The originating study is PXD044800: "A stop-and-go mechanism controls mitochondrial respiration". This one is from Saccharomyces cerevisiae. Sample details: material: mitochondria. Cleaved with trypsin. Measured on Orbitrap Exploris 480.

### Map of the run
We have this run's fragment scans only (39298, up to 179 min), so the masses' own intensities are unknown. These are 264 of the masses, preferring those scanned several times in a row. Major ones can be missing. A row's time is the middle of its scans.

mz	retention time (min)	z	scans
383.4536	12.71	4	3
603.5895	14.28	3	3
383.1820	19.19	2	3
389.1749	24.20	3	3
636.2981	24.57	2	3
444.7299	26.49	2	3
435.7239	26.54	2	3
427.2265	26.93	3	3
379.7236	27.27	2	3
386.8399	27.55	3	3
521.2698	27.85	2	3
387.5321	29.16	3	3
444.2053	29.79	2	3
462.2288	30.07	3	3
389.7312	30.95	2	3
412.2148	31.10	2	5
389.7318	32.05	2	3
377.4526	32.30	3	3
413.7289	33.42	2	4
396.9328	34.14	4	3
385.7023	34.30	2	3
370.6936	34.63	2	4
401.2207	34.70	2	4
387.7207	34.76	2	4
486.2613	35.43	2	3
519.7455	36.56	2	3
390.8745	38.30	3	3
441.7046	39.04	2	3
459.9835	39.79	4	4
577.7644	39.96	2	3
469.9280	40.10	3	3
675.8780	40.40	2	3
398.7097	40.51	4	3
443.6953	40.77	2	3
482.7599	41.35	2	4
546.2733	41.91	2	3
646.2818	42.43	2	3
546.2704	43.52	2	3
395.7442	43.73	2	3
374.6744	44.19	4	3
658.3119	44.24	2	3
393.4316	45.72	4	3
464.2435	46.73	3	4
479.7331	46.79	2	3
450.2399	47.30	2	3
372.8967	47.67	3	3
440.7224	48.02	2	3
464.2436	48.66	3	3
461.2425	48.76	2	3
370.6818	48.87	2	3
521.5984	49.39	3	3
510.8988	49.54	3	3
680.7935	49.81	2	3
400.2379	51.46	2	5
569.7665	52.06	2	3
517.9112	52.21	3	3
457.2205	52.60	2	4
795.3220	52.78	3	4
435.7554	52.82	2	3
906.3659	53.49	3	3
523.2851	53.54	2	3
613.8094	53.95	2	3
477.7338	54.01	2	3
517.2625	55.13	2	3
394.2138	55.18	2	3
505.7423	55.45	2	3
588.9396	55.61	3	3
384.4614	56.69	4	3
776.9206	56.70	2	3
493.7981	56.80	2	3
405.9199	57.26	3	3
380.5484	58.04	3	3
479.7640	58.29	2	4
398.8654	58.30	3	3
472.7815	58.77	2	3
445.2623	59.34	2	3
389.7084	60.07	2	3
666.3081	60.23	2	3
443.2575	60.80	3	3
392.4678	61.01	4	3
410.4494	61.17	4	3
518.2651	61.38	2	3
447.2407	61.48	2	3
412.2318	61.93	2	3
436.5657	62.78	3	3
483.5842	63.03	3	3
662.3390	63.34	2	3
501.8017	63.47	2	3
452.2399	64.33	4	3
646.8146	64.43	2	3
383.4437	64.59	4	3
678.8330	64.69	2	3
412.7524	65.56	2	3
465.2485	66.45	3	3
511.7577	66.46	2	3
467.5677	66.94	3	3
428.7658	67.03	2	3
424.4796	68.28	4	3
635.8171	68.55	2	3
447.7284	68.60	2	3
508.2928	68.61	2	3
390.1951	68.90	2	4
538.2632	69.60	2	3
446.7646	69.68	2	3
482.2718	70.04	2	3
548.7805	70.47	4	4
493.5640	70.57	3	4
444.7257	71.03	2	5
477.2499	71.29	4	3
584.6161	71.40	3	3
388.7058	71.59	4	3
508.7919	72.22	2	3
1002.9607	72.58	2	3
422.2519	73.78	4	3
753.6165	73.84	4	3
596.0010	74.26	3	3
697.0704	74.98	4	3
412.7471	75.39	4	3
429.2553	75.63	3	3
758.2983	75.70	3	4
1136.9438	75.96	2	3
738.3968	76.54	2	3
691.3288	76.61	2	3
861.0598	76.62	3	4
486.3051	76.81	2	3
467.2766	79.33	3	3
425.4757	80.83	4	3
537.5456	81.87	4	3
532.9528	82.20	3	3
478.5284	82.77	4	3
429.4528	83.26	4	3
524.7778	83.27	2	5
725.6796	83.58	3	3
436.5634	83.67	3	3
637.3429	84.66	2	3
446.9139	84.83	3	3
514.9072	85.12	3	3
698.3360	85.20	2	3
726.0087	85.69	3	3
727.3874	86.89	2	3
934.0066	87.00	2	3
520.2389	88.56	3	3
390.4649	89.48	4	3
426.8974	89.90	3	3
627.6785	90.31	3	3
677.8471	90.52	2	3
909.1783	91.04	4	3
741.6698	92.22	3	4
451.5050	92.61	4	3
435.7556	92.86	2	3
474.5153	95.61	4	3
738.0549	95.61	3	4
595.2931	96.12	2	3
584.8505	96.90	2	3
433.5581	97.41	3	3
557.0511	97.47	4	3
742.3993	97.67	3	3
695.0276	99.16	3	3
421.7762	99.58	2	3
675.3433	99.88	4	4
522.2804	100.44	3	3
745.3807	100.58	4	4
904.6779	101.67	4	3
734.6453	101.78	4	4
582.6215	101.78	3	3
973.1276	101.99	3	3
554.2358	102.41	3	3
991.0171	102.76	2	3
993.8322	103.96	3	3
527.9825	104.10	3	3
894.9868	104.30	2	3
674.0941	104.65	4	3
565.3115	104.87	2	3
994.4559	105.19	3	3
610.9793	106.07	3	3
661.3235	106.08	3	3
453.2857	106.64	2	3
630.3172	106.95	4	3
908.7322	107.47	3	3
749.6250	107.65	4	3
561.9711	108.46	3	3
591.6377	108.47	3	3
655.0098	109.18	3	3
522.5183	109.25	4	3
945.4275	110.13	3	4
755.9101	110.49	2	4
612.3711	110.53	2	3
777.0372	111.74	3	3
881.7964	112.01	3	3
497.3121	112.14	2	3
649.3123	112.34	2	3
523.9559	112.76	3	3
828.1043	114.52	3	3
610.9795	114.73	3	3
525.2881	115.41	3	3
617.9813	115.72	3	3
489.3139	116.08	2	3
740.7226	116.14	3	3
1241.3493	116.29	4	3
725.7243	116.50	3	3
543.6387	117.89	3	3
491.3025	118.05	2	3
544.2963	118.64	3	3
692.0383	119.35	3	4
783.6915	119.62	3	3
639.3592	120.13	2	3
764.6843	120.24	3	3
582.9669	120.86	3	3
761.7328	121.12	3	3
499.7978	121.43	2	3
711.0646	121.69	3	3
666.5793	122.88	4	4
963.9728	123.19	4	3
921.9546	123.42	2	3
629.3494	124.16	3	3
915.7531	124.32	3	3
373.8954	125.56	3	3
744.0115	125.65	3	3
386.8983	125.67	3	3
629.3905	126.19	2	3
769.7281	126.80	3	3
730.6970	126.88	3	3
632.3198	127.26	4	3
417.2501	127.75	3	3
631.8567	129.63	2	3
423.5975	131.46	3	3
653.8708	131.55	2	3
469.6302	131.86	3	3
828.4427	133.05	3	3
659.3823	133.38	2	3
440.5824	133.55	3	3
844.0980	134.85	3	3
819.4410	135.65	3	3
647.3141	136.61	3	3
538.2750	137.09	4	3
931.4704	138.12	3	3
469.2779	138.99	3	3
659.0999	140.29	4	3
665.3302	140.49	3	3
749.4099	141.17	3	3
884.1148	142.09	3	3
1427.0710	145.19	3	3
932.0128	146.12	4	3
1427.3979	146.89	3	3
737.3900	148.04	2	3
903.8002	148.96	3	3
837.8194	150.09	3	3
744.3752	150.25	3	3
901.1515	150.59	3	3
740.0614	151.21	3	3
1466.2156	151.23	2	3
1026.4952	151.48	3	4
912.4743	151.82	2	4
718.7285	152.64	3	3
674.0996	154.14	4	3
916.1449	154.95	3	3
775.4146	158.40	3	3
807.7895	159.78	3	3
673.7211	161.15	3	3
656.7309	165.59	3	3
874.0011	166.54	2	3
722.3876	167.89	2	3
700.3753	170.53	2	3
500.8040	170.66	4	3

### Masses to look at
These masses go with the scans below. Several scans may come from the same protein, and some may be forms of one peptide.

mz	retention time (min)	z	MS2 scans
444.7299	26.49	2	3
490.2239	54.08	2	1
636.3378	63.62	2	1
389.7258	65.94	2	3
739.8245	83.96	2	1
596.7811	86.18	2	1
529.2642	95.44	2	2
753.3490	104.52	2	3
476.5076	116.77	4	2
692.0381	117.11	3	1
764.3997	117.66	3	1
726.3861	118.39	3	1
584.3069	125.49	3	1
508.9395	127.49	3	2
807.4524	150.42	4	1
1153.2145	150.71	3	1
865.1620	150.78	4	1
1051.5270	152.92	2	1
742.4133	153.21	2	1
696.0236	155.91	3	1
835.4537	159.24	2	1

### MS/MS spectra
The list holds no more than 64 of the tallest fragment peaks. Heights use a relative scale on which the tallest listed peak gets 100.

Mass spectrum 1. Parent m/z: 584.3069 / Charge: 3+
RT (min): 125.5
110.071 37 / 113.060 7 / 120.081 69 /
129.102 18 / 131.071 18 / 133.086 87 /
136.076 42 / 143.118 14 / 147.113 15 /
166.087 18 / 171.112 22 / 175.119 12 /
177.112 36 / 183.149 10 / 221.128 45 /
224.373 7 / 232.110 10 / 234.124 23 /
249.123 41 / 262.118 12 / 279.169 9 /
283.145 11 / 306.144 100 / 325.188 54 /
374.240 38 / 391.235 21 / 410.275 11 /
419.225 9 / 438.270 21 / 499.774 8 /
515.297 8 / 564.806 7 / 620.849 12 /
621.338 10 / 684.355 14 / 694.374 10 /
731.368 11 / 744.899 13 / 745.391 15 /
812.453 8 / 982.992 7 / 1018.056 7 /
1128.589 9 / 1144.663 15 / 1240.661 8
Peak identities: F immonium (120.081) | H immonium (110.071) | a2 (234.124) | y5 (684.355) | b12^2 (744.899) | y10^2 (620.849) | y1 (175.119) | b2 (262.118) | y11^2 (694.374) | y10 (1240.661) | y6 (812.453) | y8^2 (499.774)
Best candidate: NFTFLESVKHVWSR at M+1
Confidence in the match: high, 90%
Alternative assignments: none found
Protein: Citrate/oxoglutarate carrier protein (YHM2, Q04013)

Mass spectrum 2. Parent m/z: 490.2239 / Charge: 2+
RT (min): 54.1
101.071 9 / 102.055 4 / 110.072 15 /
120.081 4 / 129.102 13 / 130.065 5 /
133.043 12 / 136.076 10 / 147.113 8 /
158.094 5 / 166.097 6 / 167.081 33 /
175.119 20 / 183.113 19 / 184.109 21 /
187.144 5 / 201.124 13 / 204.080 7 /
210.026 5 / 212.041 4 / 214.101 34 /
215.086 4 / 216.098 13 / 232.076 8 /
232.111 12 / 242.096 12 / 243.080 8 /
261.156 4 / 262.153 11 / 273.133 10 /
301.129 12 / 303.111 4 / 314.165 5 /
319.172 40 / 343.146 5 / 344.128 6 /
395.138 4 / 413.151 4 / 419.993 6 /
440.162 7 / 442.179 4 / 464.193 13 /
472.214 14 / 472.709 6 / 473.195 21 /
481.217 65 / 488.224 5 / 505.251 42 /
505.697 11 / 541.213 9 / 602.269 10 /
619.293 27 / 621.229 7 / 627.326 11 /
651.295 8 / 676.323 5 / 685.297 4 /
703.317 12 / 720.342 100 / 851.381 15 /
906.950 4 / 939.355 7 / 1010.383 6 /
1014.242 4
Peak identities: y6 (720.342) | parent-H2O^2 (481.217) | y4 (505.251) | y3 (319.172) | y5 (619.293) | y1 (175.119) | y7 (851.381) | int(TN) (216.098) | y6-NH3 (703.317) | a2 (232.111) | b2-H2O (242.096) | int(NW) (301.129) | y2 (262.153) | y5-NH3 (602.269) | int(NW-CO) (273.133) | a1 (101.071) | b2-NH3 (243.080) | b3-NH3 (344.128) | b3-H2O (343.146) | y4-NH3 (488.224) | y1-NH3 (158.094)
Best candidate: QMTNWGSR
Confidence in the match: very high, 99%
Alternative assignments: none found
Protein: Citrate/oxoglutarate carrier protein (YHM2, Q04013)

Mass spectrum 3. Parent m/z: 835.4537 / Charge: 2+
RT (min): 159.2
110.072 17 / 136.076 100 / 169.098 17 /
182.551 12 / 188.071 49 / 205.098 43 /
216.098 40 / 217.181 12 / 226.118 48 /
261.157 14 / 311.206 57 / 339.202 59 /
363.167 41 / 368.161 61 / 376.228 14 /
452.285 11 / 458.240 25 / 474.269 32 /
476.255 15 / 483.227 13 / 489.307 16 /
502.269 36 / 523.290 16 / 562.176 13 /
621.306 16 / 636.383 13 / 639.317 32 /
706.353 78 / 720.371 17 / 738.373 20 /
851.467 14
Peak identities: Y immonium (136.076) | y6 (706.353) | y2 (368.161) | int(IPAG) (339.202) | int(PAG) (226.118) | y1 (205.098) | b3 (363.167) | b2 (216.098) | int(PAGIY) (502.269) | b5 (639.317) | b4-H2O (458.240) | int(PA) (169.098) | b6-H2O (720.371) | b5-H2O (621.306) | int(FLYV) (523.290) | int(LYVL) (489.307) | b4 (476.255) | b7 (851.467)
Best candidate: SQFLYVLIPAGIYW
Confidence in the match: very high, 99%
Alternative assignments: none found
Protein: Cytochrome b-c1 complex subunit 8, mitochondrial (QCR8, P08525)

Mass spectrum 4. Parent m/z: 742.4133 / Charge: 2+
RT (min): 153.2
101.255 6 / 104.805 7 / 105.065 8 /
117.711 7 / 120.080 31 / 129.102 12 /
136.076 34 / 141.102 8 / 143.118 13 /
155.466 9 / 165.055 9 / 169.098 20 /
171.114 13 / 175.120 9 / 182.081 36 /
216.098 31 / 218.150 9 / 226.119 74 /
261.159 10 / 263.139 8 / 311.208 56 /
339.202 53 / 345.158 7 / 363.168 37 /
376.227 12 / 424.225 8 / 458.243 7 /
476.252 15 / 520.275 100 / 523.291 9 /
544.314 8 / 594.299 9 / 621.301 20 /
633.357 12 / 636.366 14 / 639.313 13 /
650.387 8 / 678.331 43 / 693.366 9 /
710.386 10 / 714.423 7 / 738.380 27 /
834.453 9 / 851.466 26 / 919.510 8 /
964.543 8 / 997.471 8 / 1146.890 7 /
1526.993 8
Relative to scan 3, the neutral mass is about 186.08 Da lighter. The peaks in common include that scan's b2, b3, b4, b5 and b7. Shifted by that mass: that scan's y2 to 182.081 (y1 here), y6 to 520.275 (y5 here).
Peak identities: y5 (520.275) | int(PAG) (226.119) | int(IPAG) (339.202) | b3 (363.168) | y1 (182.081) | Y immonium (136.076) | b2 (216.098) | F immonium (120.080) | b6 (738.380) | b7 (851.466) | b5-H2O (621.301) | int(PA) (169.098) | b4 (476.252) | int(GI-CO) (143.118) | b5 (639.313) | int(GI) (171.114) | y6 (633.357) | a6 (710.386) | int(FL) (261.159) | int(FLYV) (523.291) | b7-NH3 (834.453) | int(FLY) (424.225) | int(PA-CO) (141.102) | int(YV) (263.139) | b8 (964.543) | b4-H2O (458.243) | b3-H2O (345.158)
Best candidate: SQFLYVLIPAGIY
Confidence in the match: very high, 99%
Alternative assignments: none found
Protein: Cytochrome b-c1 complex subunit 8, mitochondrial (QCR8, P08525)

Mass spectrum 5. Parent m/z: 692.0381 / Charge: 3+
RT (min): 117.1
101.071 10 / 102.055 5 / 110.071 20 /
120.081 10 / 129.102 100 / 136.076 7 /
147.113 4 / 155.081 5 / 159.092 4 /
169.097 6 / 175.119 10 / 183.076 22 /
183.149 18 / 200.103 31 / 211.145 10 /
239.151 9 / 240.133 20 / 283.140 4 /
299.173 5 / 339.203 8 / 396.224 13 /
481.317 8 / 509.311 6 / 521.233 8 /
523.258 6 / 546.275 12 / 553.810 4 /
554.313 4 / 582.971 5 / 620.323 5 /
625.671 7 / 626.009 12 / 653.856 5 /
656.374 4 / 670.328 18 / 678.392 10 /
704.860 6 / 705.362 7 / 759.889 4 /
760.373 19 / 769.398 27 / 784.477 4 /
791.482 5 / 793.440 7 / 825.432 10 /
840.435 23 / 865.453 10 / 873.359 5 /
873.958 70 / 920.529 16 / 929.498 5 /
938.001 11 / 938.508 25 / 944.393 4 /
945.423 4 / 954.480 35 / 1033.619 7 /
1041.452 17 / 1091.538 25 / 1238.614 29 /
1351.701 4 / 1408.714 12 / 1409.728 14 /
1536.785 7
Peak identities: y15^2 (873.958) | y8 (954.480) | b2 (200.103) | y10 (1238.614) | y6 (769.398) | y9 (1091.538) | y7 (840.435) | b2-NH3 (183.076) | H immonium (110.071) | y13-NH3^2 (760.373) | int(PL-CO) (183.149) | y5 (670.328) | y12 isotope (1409.728) | int(PLQG) (396.224) | y12 (1408.714) | y16^3 isotope (626.009) | y9^2 (546.275) | y16^2 (938.001) | y15-NH3^2 (865.453) | int(PL) (211.145) | F immonium (120.081) | y14^2 (825.432) | y1 (175.119) | Q immonium (101.071) | int(PLQ) (339.203) | y16^3 (625.671) | y12^2 isotope (705.362) | y13 (1536.785) | y12^2 (704.860) | y4 (523.258) | int(PLQGI) (509.311) | int(LQG) (299.173) | y15^3 (582.971) | y16-NH3^2 (929.498) | y11 (1351.701) | int(PLQGIF) (656.374) | y13-H2O^2 (759.889)
Best candidate: AQKPLQGIFHNAVFNSFR
Confidence in the match: very high, 99%
Alternative assignments: none found
Protein: Cytochrome b-c1 complex subunit 8, mitochondrial (QCR8, P08525)

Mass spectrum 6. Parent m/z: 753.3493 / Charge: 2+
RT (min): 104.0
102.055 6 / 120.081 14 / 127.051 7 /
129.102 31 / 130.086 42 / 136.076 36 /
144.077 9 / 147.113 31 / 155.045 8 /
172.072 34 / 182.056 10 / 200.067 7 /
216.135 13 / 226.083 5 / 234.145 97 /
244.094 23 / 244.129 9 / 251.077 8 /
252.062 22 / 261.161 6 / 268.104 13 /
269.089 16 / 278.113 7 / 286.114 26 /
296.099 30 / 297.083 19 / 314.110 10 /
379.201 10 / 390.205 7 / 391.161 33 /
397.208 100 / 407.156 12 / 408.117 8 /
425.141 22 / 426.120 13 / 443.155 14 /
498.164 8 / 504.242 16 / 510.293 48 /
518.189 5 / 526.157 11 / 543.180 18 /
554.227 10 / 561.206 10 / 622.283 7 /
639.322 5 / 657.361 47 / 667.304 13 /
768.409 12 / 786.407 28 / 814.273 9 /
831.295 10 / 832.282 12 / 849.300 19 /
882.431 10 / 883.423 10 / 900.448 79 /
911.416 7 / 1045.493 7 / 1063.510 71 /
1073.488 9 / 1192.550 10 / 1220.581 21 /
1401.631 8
Peak identities: none made
Best candidate: no reliable match

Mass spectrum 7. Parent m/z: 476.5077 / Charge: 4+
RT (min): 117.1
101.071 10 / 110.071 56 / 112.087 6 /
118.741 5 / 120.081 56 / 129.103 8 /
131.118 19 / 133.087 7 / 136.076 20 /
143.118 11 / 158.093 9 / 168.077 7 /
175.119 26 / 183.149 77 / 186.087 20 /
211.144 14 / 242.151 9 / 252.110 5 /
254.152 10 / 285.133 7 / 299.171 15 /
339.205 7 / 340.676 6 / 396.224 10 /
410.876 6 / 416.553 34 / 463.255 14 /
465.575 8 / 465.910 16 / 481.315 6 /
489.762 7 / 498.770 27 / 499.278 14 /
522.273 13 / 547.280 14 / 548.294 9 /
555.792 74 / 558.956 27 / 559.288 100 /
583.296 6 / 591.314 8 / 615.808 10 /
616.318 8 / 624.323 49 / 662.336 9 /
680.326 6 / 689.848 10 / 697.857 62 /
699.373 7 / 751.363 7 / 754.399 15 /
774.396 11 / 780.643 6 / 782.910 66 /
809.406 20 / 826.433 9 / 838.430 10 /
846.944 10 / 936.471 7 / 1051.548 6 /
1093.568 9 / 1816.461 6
Peak identities: a2 (183.149) | y9^2 (555.792) | y13^2 (782.910) | y11^2 (697.857) | F immonium (120.081) | H immonium (110.071) | y10^2 (624.323) | y10^3 (416.553) | y8^2 (498.770) | y1 (175.119) | int(QG) (186.087) | y6-NH3 (809.406) | int(LQG) (299.171) | y12^2 (754.399) | b2 (211.144) | y7^2 (463.255) | y9-NH3^2 (547.280) | y13^3 (522.273) | y13-NH3^2 (774.396) | Q immonium (101.071) | y10-NH3^2 (615.808) | y14^2 (846.944) | b4 (396.224) | y14-NH3^2 (838.430) | y4-NH3 (548.294) | int(LQ) (242.151) | y1-NH3 (158.093) | y9-NH3 (1093.568) | y5-NH3 (662.336) | y6 (826.433) | y11^3 (465.575) | int(FH) (285.133) | b3 (339.205) | b9^2 (489.762) | R-NH3 immonium (112.087) | int(HN) (252.110)
Best candidate: PLQGIFHNAVFNSFRR
Confidence in the match: very high, 99%
Alternative assignments: none found
Protein: Cytochrome b-c1 complex subunit 8, mitochondrial (QCR8, P08525)

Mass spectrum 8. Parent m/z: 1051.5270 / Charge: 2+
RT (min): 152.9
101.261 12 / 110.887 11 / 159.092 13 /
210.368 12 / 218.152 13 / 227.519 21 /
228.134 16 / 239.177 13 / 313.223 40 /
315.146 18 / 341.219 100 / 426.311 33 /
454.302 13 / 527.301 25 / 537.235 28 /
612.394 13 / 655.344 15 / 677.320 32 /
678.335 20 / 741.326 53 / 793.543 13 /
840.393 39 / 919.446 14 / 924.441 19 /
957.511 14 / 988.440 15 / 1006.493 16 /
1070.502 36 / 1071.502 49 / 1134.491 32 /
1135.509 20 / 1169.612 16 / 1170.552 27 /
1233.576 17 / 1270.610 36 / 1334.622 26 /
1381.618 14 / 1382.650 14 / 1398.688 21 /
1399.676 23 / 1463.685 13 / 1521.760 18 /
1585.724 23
Peak identities: b4 (341.219) | y7 (741.326) | a4 (313.223) | y8 (840.393) | y12-CH4SO (1270.610) | y10-CH4SO (1070.502) | a5 (426.311) | y10 (1134.491) | y5 (537.235) | y12 (1334.622) | y11 (1233.576) | int(GLG) (228.134) | W immonium (159.092) | y2 (218.152) | b5 (454.302)
Best candidate: IGLGIWQTVFM(ox)VGFGDM(ox)AK
Confidence in the match: very high, 99%
Alternative assignments: none found
Protein: Citrate/oxoglutarate carrier protein (YHM2, Q04013)

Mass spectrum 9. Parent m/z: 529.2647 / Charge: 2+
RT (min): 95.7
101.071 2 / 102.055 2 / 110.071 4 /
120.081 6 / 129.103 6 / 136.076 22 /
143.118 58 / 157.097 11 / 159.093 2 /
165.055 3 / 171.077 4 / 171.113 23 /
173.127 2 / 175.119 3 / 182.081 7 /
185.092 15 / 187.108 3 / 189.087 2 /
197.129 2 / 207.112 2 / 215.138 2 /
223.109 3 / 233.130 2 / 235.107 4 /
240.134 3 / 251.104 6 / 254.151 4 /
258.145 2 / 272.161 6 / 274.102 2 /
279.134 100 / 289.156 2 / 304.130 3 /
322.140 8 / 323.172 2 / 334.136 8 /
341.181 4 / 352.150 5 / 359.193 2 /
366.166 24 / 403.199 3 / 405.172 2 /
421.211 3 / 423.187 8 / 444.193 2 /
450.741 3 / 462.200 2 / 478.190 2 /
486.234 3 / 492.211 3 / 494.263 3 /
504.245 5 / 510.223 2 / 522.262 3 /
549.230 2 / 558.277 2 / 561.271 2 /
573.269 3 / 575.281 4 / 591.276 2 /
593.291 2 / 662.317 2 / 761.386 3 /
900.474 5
Peak identities: y2 (279.134) | a2 (143.118) | y3 (366.166) | b2 (171.113) | Y immonium (136.076) | int(SP) (185.092) | int(SP-CO) (157.097) | int(TSYA) (423.187) | int(SYA) (322.140) | y1 (182.081) | int(SY) (251.104) | b3 (272.161) | int(TSY) (352.150) | b5-H2O (504.245) | b4-H2O (341.181) | b3-H2O (254.151) | int(YA) (235.107) | b6-H2O (575.281) | int(TS-H2O) (171.077) | int(VS) (187.108) | int(SYA-H2O) (304.130) | int(SYAV) (421.211) | int(SY-CO) (223.109) | a5 (494.263) | b5 (522.262) | b8-H2O (761.386) | int(AVS-H2O) (240.134) | int(AVS) (258.145) | int(TS) (189.087) | b6 (593.291) | int(IT-H2O) (197.129) | b4 (359.193) | int(YA-CO) (207.112) | int(IT) (215.138)
Best candidate: GITSYAVSPY
Confidence in the match: very high, 99%
Alternative assignments: none found
Protein: Cytochrome b-c1 complex subunit 8, mitochondrial (QCR8, P08525)

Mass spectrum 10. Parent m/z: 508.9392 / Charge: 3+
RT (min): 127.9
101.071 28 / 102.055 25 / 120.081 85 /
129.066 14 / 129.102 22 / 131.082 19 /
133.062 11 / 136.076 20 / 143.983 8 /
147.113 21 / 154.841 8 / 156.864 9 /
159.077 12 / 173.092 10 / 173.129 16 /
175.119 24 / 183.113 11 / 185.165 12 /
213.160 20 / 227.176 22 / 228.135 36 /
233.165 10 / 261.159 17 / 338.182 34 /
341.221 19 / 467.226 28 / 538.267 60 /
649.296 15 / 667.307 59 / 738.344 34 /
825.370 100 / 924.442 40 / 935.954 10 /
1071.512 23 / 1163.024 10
Peak identities: y7 (825.370) | F immonium (120.081) | y4 (538.267) | y5 (667.307) | y8 (924.442) | b3 (228.135) | y2 (338.182) | y6 (738.344) | a2 (101.071) | y3 (467.226) | E immonium (102.055) | y1 (175.119) | y9 (1071.512) | int(LL) (227.176) | Y immonium (136.076) | int(VL) (213.160) | b4 (341.221) | int(SA-CO) (131.082) | int(LF) (261.159) | y5-H2O (649.296) | b2 (129.066) | int(SA) (159.077) | int(VL-CO) (185.165) | int(LF-CO) (233.165)
Best candidate: GAVLLFVSAEAEYR
Confidence in the match: very high, 99%
Alternative assignments: none found
Protein: Citrate/oxoglutarate carrier protein (YHM2, Q04013)

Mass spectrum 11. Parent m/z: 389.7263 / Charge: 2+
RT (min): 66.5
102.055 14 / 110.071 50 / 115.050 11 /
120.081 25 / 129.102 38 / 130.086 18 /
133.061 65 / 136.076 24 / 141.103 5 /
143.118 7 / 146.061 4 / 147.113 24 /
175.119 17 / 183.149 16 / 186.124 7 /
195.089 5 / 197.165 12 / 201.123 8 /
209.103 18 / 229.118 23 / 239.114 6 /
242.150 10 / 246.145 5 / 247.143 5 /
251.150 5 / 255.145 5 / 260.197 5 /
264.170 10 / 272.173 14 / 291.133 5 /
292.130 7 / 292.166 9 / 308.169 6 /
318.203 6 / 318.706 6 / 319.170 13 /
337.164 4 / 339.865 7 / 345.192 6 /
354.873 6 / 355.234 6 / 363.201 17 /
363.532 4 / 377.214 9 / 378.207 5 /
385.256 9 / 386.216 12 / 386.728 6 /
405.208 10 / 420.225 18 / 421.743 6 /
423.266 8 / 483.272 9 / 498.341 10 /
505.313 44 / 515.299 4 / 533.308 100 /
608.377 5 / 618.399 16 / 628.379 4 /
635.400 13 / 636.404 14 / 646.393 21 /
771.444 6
Peak identities: b5 (533.308) | y1 (133.061) | a5 (505.313) | F immonium (120.081) | y2-NH3 (229.118) | b6 (646.393) | b3 (363.201) | a6 (618.399) | y1-H2O (115.050) | b3-H2O (345.192) | y2 (246.145) | b5-H2O (515.299) | b6-H2O (628.379)
Best candidate: FKSLGLN
Confidence in the match: low, 60%
Alternative assignments: none found
Protein: Citrate/oxoglutarate carrier protein (YHM2, Q04013), if the peptide is right

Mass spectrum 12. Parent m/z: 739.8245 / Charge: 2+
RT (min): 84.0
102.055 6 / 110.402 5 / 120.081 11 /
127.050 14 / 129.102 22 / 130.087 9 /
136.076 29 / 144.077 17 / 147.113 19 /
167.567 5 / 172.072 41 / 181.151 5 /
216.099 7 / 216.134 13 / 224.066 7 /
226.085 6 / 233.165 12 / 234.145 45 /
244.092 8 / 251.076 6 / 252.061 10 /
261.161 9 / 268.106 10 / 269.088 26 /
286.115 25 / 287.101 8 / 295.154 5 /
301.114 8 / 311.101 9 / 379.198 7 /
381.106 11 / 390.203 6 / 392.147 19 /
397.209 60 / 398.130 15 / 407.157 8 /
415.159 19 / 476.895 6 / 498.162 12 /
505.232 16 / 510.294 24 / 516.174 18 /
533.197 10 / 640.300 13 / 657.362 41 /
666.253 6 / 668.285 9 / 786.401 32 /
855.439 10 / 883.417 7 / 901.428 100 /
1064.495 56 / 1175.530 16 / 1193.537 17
Peak identities: y7 (901.428) | y3 (397.209) | y8 (1064.495) | y2 (234.145) | y5 (657.362) | b2 (172.072) | y6 (786.401) | Y immonium (136.076) | b3-NH3 (269.088) | b3 (286.115) | y4 (510.294) | y1-H2O (129.102) | y1 (147.113) | b4 (415.159) | int(N(deam)EF) (392.147) | a2 (144.077) | y9 (1193.537) | y9-H2O (1175.530) | int(N(deam)EFL) (505.232) | b4-NH3 (398.130) | y2-H2O (216.134) | int(FL-CO) (233.165) | F immonium (120.081) | b3-H2O (268.106) | int(FL) (261.161) | y1-NH3 (130.087) | int(NEY) (407.157) | int(GNE) (301.114) | int(NE) (244.092) | y7-H2O (883.417) | y3-H2O (379.198) | int(NE-CO) (216.099) | int(EFL) (390.203) | E immonium (102.055) | int(NE-H2O) (226.085)
Best candidate: NGNEYN(deam)EFLYSK
Confidence in the match: very high, 99%
Alternative assignments: none found
Protein: Cytochrome b-c1 complex subunit 8, mitochondrial (QCR8, P08525)

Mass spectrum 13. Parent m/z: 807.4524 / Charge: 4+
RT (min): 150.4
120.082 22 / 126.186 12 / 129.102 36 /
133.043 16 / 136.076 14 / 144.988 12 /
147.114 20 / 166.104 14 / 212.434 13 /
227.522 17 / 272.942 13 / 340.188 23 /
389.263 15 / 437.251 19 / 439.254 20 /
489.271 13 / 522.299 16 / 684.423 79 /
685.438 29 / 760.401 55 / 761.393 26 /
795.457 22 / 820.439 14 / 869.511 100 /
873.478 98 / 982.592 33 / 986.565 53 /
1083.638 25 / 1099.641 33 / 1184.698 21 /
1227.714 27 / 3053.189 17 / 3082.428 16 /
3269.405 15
Peak identities: y8 (869.511) | b8 (873.478) | y6 (684.423) | b7 (760.401) | b9 (986.565) | y1-H2O (129.102) | b10 (1099.641) | y9 (982.592) | b12 (1227.714) | y10 (1083.638) | int(PLE) (340.188) | F immonium (120.082) | y7-NH3 (795.457) | y11 (1184.698) | int(PLEV) (439.254) | y1 (147.114) | b8^2 (437.251) | C(cam) immonium (133.043)
Best candidate: KPVSFSNILLGAC(cam)LNLSEVTTLGQPLEVVK
Confidence in the match: high, 90%
Alternative assignments: none found
Protein: Citrate/oxoglutarate carrier protein (YHM2, Q04013)

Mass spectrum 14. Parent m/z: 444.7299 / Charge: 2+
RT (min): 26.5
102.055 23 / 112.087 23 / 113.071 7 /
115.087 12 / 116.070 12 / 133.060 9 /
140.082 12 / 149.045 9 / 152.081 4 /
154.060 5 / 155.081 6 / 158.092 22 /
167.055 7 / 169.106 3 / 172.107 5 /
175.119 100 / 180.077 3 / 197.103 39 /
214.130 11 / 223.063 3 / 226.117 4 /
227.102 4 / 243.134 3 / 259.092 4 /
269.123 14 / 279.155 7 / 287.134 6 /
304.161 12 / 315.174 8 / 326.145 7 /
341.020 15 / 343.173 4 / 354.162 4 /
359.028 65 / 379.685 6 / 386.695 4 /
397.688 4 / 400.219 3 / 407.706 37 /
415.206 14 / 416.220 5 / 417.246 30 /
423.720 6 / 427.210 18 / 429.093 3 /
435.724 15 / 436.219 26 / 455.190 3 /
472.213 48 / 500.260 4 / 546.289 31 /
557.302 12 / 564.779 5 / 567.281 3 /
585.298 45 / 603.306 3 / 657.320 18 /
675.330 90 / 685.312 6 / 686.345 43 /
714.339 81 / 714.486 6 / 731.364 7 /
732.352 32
Peak identities: y1 (175.119) | y5 (675.330) | b6 (714.339) | b4 (472.213) | b5 (585.298) | a6 (686.345) | b2-NH3 (197.103) | y6-NH3^2 (407.706) | y4 (546.289) | y3 (417.246) | parent-NH3^2 (436.219) | E immonium (102.055) | R-NH3 immonium (112.087) | y1-NH3 (158.092) | y5-H2O (657.320) | parent-H2O^2 (435.724) | a5 (557.302) | y2 (304.161) | b2 (214.130) | a3 (315.174) | b3-NH3 (326.145) | y2-NH3 (287.134) | y6^2 (416.220) | b3 (343.173) | int(EE) (259.092) | y3-NH3 (400.219) | b4-NH3 (455.190) | int(EL) (243.134)
Best candidate: GREELER
Confidence in the match: very high, 99%
Alternative assignments: none found
Protein: Cytochrome b-c1 complex subunit 8, mitochondrial (QCR8, P08525)

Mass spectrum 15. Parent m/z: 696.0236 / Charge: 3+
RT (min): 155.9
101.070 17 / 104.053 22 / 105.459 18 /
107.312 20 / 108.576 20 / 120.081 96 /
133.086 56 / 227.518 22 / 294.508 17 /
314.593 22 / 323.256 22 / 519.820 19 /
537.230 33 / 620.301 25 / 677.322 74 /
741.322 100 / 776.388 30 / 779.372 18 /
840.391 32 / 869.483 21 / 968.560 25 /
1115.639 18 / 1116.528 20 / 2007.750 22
Against scan 8, this peptide measures about 15.99 Da lighter. The peaks in common include scan 8's y5, y7 and y8.
Peak identities: y7 (741.322) | F immonium (120.081) | y7-CH4SO (677.322) | y5 (537.230) | y8 (840.391) | y8-CH4SO (776.388) | y6-CH4SO (620.301) | b9 (968.560) | M immonium (104.053) | b8 (869.483) | b10 (1115.639) | Q immonium (101.070)
Best candidate: IGLGIWQTVFMVGFGDM(ox)AK
Confidence in the match: high, 90%
Alternative assignments: none found
Protein: Citrate/oxoglutarate carrier protein (YHM2, Q04013)

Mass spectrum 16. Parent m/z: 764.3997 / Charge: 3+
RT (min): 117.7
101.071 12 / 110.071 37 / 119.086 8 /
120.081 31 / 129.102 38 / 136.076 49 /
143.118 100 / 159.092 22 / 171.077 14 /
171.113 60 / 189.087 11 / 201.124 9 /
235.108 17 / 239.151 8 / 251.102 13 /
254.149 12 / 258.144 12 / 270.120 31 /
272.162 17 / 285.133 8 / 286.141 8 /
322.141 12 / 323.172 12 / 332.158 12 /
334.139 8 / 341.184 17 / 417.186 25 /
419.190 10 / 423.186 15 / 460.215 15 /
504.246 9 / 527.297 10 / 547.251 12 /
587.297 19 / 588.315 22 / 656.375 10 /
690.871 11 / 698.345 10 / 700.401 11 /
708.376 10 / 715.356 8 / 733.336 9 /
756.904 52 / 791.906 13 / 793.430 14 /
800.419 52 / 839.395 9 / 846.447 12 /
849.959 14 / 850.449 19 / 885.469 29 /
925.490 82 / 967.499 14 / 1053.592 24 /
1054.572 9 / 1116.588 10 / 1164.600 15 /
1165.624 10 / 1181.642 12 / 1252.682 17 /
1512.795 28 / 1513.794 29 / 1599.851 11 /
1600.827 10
Relative to scan 9, the neutral mass is about 1233.66 Da heavier. Recurring here: scan 9's b2 and b3. Shifted by that mass: that scan's y2 to 1512.795 (y13 here), y3 to 1599.851 (y14 here).
Peak identities: a2 (143.118) | y8 (925.490) | b2 (171.113) | y14^2 (800.419) | y13^2 (756.904) | Y immonium (136.076) | H immonium (110.071) | F immonium (120.081) | y2 (270.120) | y13 isotope (1513.794) | y16^2 (885.469) | y13 (1512.795) | y3 (417.186) | y9 (1053.592) | int(PYAQK) (588.315) | y5 (587.297) | b3 (272.162) | b4-H2O (341.184) | int(YA) (235.108) | y11 (1252.682) | int(TSYA) (423.186) | int(TS-H2O) (171.077) | y15^2 (849.959) | int(SY) (251.102) | y14-NH3^2 (791.906) | y10 (1181.642) | b3-H2O (254.149) | Q immonium (101.071) | int(SYA) (322.141) | int(AVS) (258.144) | int(TS) (189.087) | y14 (1599.851) | y12^2 (708.376) | int(PLQGIF) (656.375) | int(SPYA) (419.190) | y9^2 (527.297) | b5-H2O (504.246) | int(FH) (285.133) | y6 (715.356)
Best candidate: GITSYAVSPYAQKPLQGIFHN
Confidence in the match: very high, 99%
Alternative assignments: none found
Protein: Cytochrome b-c1 complex subunit 8, mitochondrial (QCR8, P08525)

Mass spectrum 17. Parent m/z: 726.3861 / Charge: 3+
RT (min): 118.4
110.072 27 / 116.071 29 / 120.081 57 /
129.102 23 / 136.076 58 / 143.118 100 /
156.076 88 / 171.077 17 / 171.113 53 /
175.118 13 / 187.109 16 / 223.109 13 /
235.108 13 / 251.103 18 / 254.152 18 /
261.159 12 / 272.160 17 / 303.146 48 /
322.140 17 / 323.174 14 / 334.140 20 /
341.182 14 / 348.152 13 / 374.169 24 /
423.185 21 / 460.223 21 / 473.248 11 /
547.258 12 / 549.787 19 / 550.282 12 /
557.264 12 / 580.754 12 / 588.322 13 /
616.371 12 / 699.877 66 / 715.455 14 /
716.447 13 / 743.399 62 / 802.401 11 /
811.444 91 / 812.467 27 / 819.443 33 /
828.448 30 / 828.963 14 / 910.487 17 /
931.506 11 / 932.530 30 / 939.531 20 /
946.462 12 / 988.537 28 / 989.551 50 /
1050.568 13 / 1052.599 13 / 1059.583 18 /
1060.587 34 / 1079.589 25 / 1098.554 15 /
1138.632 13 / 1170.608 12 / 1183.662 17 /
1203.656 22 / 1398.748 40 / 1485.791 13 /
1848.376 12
Against scan 16, the neutral mass is about 114.04 Da lighter. The peaks in common include that scan's b2 and b3. Shifted by that mass: that scan's y2 to 156.076 (y1 here), y3 to 303.146 (y2 here), y5 to 473.248 (y4 here), y8 to 811.444 (y7 here), y9 to 939.531 (y8 here).
Peak identities: a2 (143.118) | y7 (811.444) | y1 (156.076) | y12^2 (699.877) | y13^2 (743.399) | Y immonium (136.076) | F immonium (120.081) | b2 (171.113) | y2 (303.146) | y12 (1398.748) | y15-H2O^2 (819.443) | y15^2 (828.448) | H immonium (110.072) | int(TSYA) (423.185) | y8 (939.531) | b3-H2O (254.152) | int(SY) (251.103) | b3 (272.160) | int(SYA) (322.140) | int(VS) (187.109) | b4-H2O (341.182) | int(SPY) (348.152) | y13 (1485.791) | y10 (1138.632) | int(YA) (235.108) | y9-NH3 (1050.568) | int(SY-CO) (223.109) | int(IF) (261.159) | y4 (473.248)
Best candidate: GITSYAVSPYAQKPLQGIFH
Confidence in the match: very high, 99%
Alternative assignments: none found
Protein: Cytochrome b-c1 complex subunit 8, mitochondrial (QCR8, P08525)

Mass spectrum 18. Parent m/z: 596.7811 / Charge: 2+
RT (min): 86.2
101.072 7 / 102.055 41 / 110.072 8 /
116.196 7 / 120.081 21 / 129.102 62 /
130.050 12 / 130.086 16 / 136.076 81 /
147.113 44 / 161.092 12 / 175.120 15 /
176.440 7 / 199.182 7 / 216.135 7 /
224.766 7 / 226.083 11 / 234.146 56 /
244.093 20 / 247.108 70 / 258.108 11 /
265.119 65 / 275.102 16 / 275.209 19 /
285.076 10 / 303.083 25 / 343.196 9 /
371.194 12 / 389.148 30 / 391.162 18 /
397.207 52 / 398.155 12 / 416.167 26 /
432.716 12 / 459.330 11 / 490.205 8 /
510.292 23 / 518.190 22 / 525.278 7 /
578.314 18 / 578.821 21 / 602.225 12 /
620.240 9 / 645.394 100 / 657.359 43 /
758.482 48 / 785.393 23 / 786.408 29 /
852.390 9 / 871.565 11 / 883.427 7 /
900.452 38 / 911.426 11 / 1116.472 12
Against scan 12, the neutral mass is about 286.09 Da lighter. The peaks in common include that scan's y1, y2, y3, y4, y5 and y6.
Peak identities: Y immonium (136.076) | a2 (265.119) | y1-H2O (129.102) | y2 (234.146) | y3 (397.207) | y1 (147.113) | y5 (657.359) | a1 (102.055) | y7 (900.452) | b3-H2O (389.148) | y6 (786.408) | y4 (510.292) | b4-H2O (518.190) | F immonium (120.081) | int(NE) (244.093) | int(NEF) (391.162) | y1-NH3 (130.086) | b2-H2O (275.102) | int(NE-H2O) (226.083) | y7-NH3 (883.427) | y2-H2O (216.135)
Best candidate: EYNEFLYSK
Confidence in the match: very high, 99%
Alternative assignments: none found
Protein: Cytochrome b-c1 complex subunit 8, mitochondrial (QCR8, P08525)

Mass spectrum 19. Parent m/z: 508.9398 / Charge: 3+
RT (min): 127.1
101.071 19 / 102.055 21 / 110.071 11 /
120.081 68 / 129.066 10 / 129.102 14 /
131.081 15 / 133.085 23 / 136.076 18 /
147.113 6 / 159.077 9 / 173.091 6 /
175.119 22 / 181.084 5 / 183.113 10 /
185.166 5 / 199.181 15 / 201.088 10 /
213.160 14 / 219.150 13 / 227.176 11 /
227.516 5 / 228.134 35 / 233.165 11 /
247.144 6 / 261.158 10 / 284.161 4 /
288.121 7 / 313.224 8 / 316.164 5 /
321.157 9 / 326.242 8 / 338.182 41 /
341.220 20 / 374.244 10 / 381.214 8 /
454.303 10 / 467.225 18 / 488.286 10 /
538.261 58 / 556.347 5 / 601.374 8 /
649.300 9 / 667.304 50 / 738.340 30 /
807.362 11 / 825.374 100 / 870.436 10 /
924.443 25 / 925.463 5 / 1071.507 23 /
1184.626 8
The same precursor as scan 10. The peaks in common include scan 10's y2, y3, y4, y5, y6, y7, y8 and y9.
Peak identities: y7 (825.374) | F immonium (120.081) | y4 (538.261) | y5 (667.304) | y2 (338.182) | b3 (228.134) | y6 (738.340) | y8 (924.443) | y9 (1071.507) | y1 (175.119) | E immonium (102.055) | b4 (341.220) | a2 (101.071) | y3 (467.225) | Y immonium (136.076) | int(SA-CO) (131.081) | int(LL-CO) (199.181) | int(VL) (213.160) | int(FV-CO) (219.150) | int(LF-CO) (233.165) | int(LL) (227.176) | y7-H2O (807.362) | b5 (454.303) | int(AE) (201.088) | int(LF) (261.158) | b2 (129.066) | int(LLF) (374.244) | y2-NH3 (321.157) | int(SA) (159.077) | y5-H2O (649.300) | a4 (313.224) | b6 (601.374) | int(VLL) (326.242) | int(SAE) (288.121) | int(FV) (247.144) | int(AE-CO) (173.091) | int(VL-CO) (185.166)
Best candidate: GAVLLFVSAEAEYR
Confidence in the match: very high, 99%
Alternative assignments: none found
Protein: Citrate/oxoglutarate carrier protein (YHM2, Q04013)

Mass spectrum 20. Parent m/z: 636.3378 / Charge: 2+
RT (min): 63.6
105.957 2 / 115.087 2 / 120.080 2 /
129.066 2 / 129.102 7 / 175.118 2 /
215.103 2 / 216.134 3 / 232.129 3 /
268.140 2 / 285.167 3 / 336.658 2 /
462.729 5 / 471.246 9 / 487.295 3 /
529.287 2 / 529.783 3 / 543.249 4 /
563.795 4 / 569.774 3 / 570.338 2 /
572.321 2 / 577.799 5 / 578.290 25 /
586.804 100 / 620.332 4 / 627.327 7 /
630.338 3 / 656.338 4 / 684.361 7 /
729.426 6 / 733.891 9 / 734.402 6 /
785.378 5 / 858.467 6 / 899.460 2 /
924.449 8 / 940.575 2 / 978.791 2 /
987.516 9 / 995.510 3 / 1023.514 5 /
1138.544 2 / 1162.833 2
Peak identities: b8^2 (471.246) | y8 (987.516) | b8-NH3 (924.449) | parent-H2O^2 (627.327) | y6 (729.426) | y7 (858.467) | b8-NH3^2 (462.729) | b9-NH3 (1023.514) | b10^2 (577.799) | b7 (785.378) | b5 (543.249) | y9-NH3^2 (563.795) | b6 (656.338) | y4 (487.295) | y2 (232.129) | b3 (285.167) | b3-NH3 (268.140) | y2-NH3 (215.103) | b2 (129.066)
Best candidate: AGREELERVNV
Confidence in the match: very high, 99%
Alternative assignments: none found
Protein: Cytochrome b-c1 complex subunit 8, mitochondrial (QCR8, P08525)

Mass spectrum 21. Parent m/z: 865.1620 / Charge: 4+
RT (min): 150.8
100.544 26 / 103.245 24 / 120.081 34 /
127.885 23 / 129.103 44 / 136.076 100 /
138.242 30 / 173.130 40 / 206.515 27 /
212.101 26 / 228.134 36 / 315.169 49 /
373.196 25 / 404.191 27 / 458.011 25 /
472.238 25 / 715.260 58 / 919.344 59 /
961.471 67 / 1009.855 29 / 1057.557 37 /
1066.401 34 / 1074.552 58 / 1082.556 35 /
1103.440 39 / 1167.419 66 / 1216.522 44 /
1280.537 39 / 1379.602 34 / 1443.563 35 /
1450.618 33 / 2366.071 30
Peak identities: Y immonium (136.076) | b10 (961.471) | y9 (1167.419) | y7 (919.344) | b11 (1074.552) | y5 (715.260) | y1-H2O (129.103) | a2 (173.130) | y10 (1280.537) | int(LN) (228.134) | y11 (1443.563) | y8 (1066.401) | F immonium (120.081) | y12-CH4SO (1450.618) | y22-H2O (2366.071)
Best candidate: SLGLNNFASGILGGVTGGVTQAYLTM(ox)GFC(cam)TC(cam)M(ox)K
Confidence in the match: high, 90%
Alternative assignments: none found
Protein: Citrate/oxoglutarate carrier protein (YHM2, Q04013)

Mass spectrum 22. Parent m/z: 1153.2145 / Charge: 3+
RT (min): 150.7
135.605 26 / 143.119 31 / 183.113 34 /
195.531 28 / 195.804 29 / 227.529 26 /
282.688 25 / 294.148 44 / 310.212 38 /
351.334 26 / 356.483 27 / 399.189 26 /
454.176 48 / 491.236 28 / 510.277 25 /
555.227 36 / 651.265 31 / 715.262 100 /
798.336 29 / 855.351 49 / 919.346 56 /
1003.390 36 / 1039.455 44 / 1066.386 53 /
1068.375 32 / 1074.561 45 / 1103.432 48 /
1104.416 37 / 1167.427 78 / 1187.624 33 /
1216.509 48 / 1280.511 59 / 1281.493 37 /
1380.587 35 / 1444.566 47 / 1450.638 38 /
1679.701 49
Same neutral mass as scan 21, in a different charge state and at about the same time. Shared peaks include scan 21's b11, y5, y7, y8, y9 and y10.
Peak identities: y5 (715.262) | y9 (1167.427) | y10 (1280.511) | y7 (919.346) | y8 (1066.386) | y7-CH4SO (855.351) | y9-CH4SO (1103.432) | y10-CH4SO (1216.509) | y3 (454.176) | b11 (1074.561) | y2 (294.148) | y4 (555.227) | b2-H2O (183.113) | b12 (1187.624)
Best candidate: SLGLNNFASGILGGVTGGVTQAYLTM(ox)GFC(cam)TC(cam)M(ox)K
Confidence in the match: high, 90%
Alternative assignments: none found
Protein: Citrate/oxoglutarate carrier protein (YHM2, Q04013)

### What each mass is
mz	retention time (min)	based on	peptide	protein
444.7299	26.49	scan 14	GREELER	QCR8
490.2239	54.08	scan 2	QMTNWGSR	YHM2
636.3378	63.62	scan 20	AGREELERVNV	QCR8
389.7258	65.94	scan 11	FKSLGLN (uncertain)	YHM2, if the peptide is right
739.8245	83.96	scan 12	NGNEYN(deam)EFLYSK	QCR8
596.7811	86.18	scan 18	EYNEFLYSK	QCR8
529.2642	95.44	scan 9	GITSYAVSPY	QCR8
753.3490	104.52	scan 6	not assigned	-
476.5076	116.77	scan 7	PLQGIFHNAVFNSFRR	QCR8
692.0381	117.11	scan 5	AQKPLQGIFHNAVFNSFR	QCR8
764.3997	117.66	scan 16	GITSYAVSPYAQKPLQGIFHN	QCR8
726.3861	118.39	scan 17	GITSYAVSPYAQKPLQGIFH	QCR8
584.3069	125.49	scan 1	NFTFLESVKHVWSR at M+1	YHM2
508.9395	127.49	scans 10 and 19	GAVLLFVSAEAEYR	YHM2
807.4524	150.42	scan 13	KPVSFSNILLGAC(cam)LNLSEVTTLGQPLEVVK	YHM2
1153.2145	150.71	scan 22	SLGLNNFASGILGGVTGGVTQAYLTM(ox)GFC(cam)TC(cam)M(ox)K	YHM2
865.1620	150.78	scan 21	SLGLNNFASGILGGVTGGVTQAYLTM(ox)GFC(cam)TC(cam)M(ox)K	YHM2
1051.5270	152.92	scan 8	IGLGIWQTVFM(ox)VGFGDM(ox)AK	YHM2
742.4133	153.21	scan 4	SQFLYVLIPAGIY	QCR8
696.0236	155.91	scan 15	IGLGIWQTVFMVGFGDM(ox)AK	YHM2
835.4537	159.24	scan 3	SQFLYVLIPAGIYW	QCR8

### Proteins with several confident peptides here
- Scans 1, 2, 8, 10, 13, 15, 19, 21 and 22: 6 peptides of Citrate/oxoglutarate carrier protein (YHM2, Q04013). These scans cover residues 16-45, 53-66, 88-101, 104-136, 182-189 and 281-299 of its 314 residues. Scan 11 may belong here too.
- Scans 3, 4, 5, 7, 9, 12, 14, 16, 17, 18 and 20: 11 peptides of Cytochrome b-c1 complex subunit 8, mitochondrial (QCR8, P08525). These scans cover residues 23-51, 54-67 and 72-94 of its 94 residues.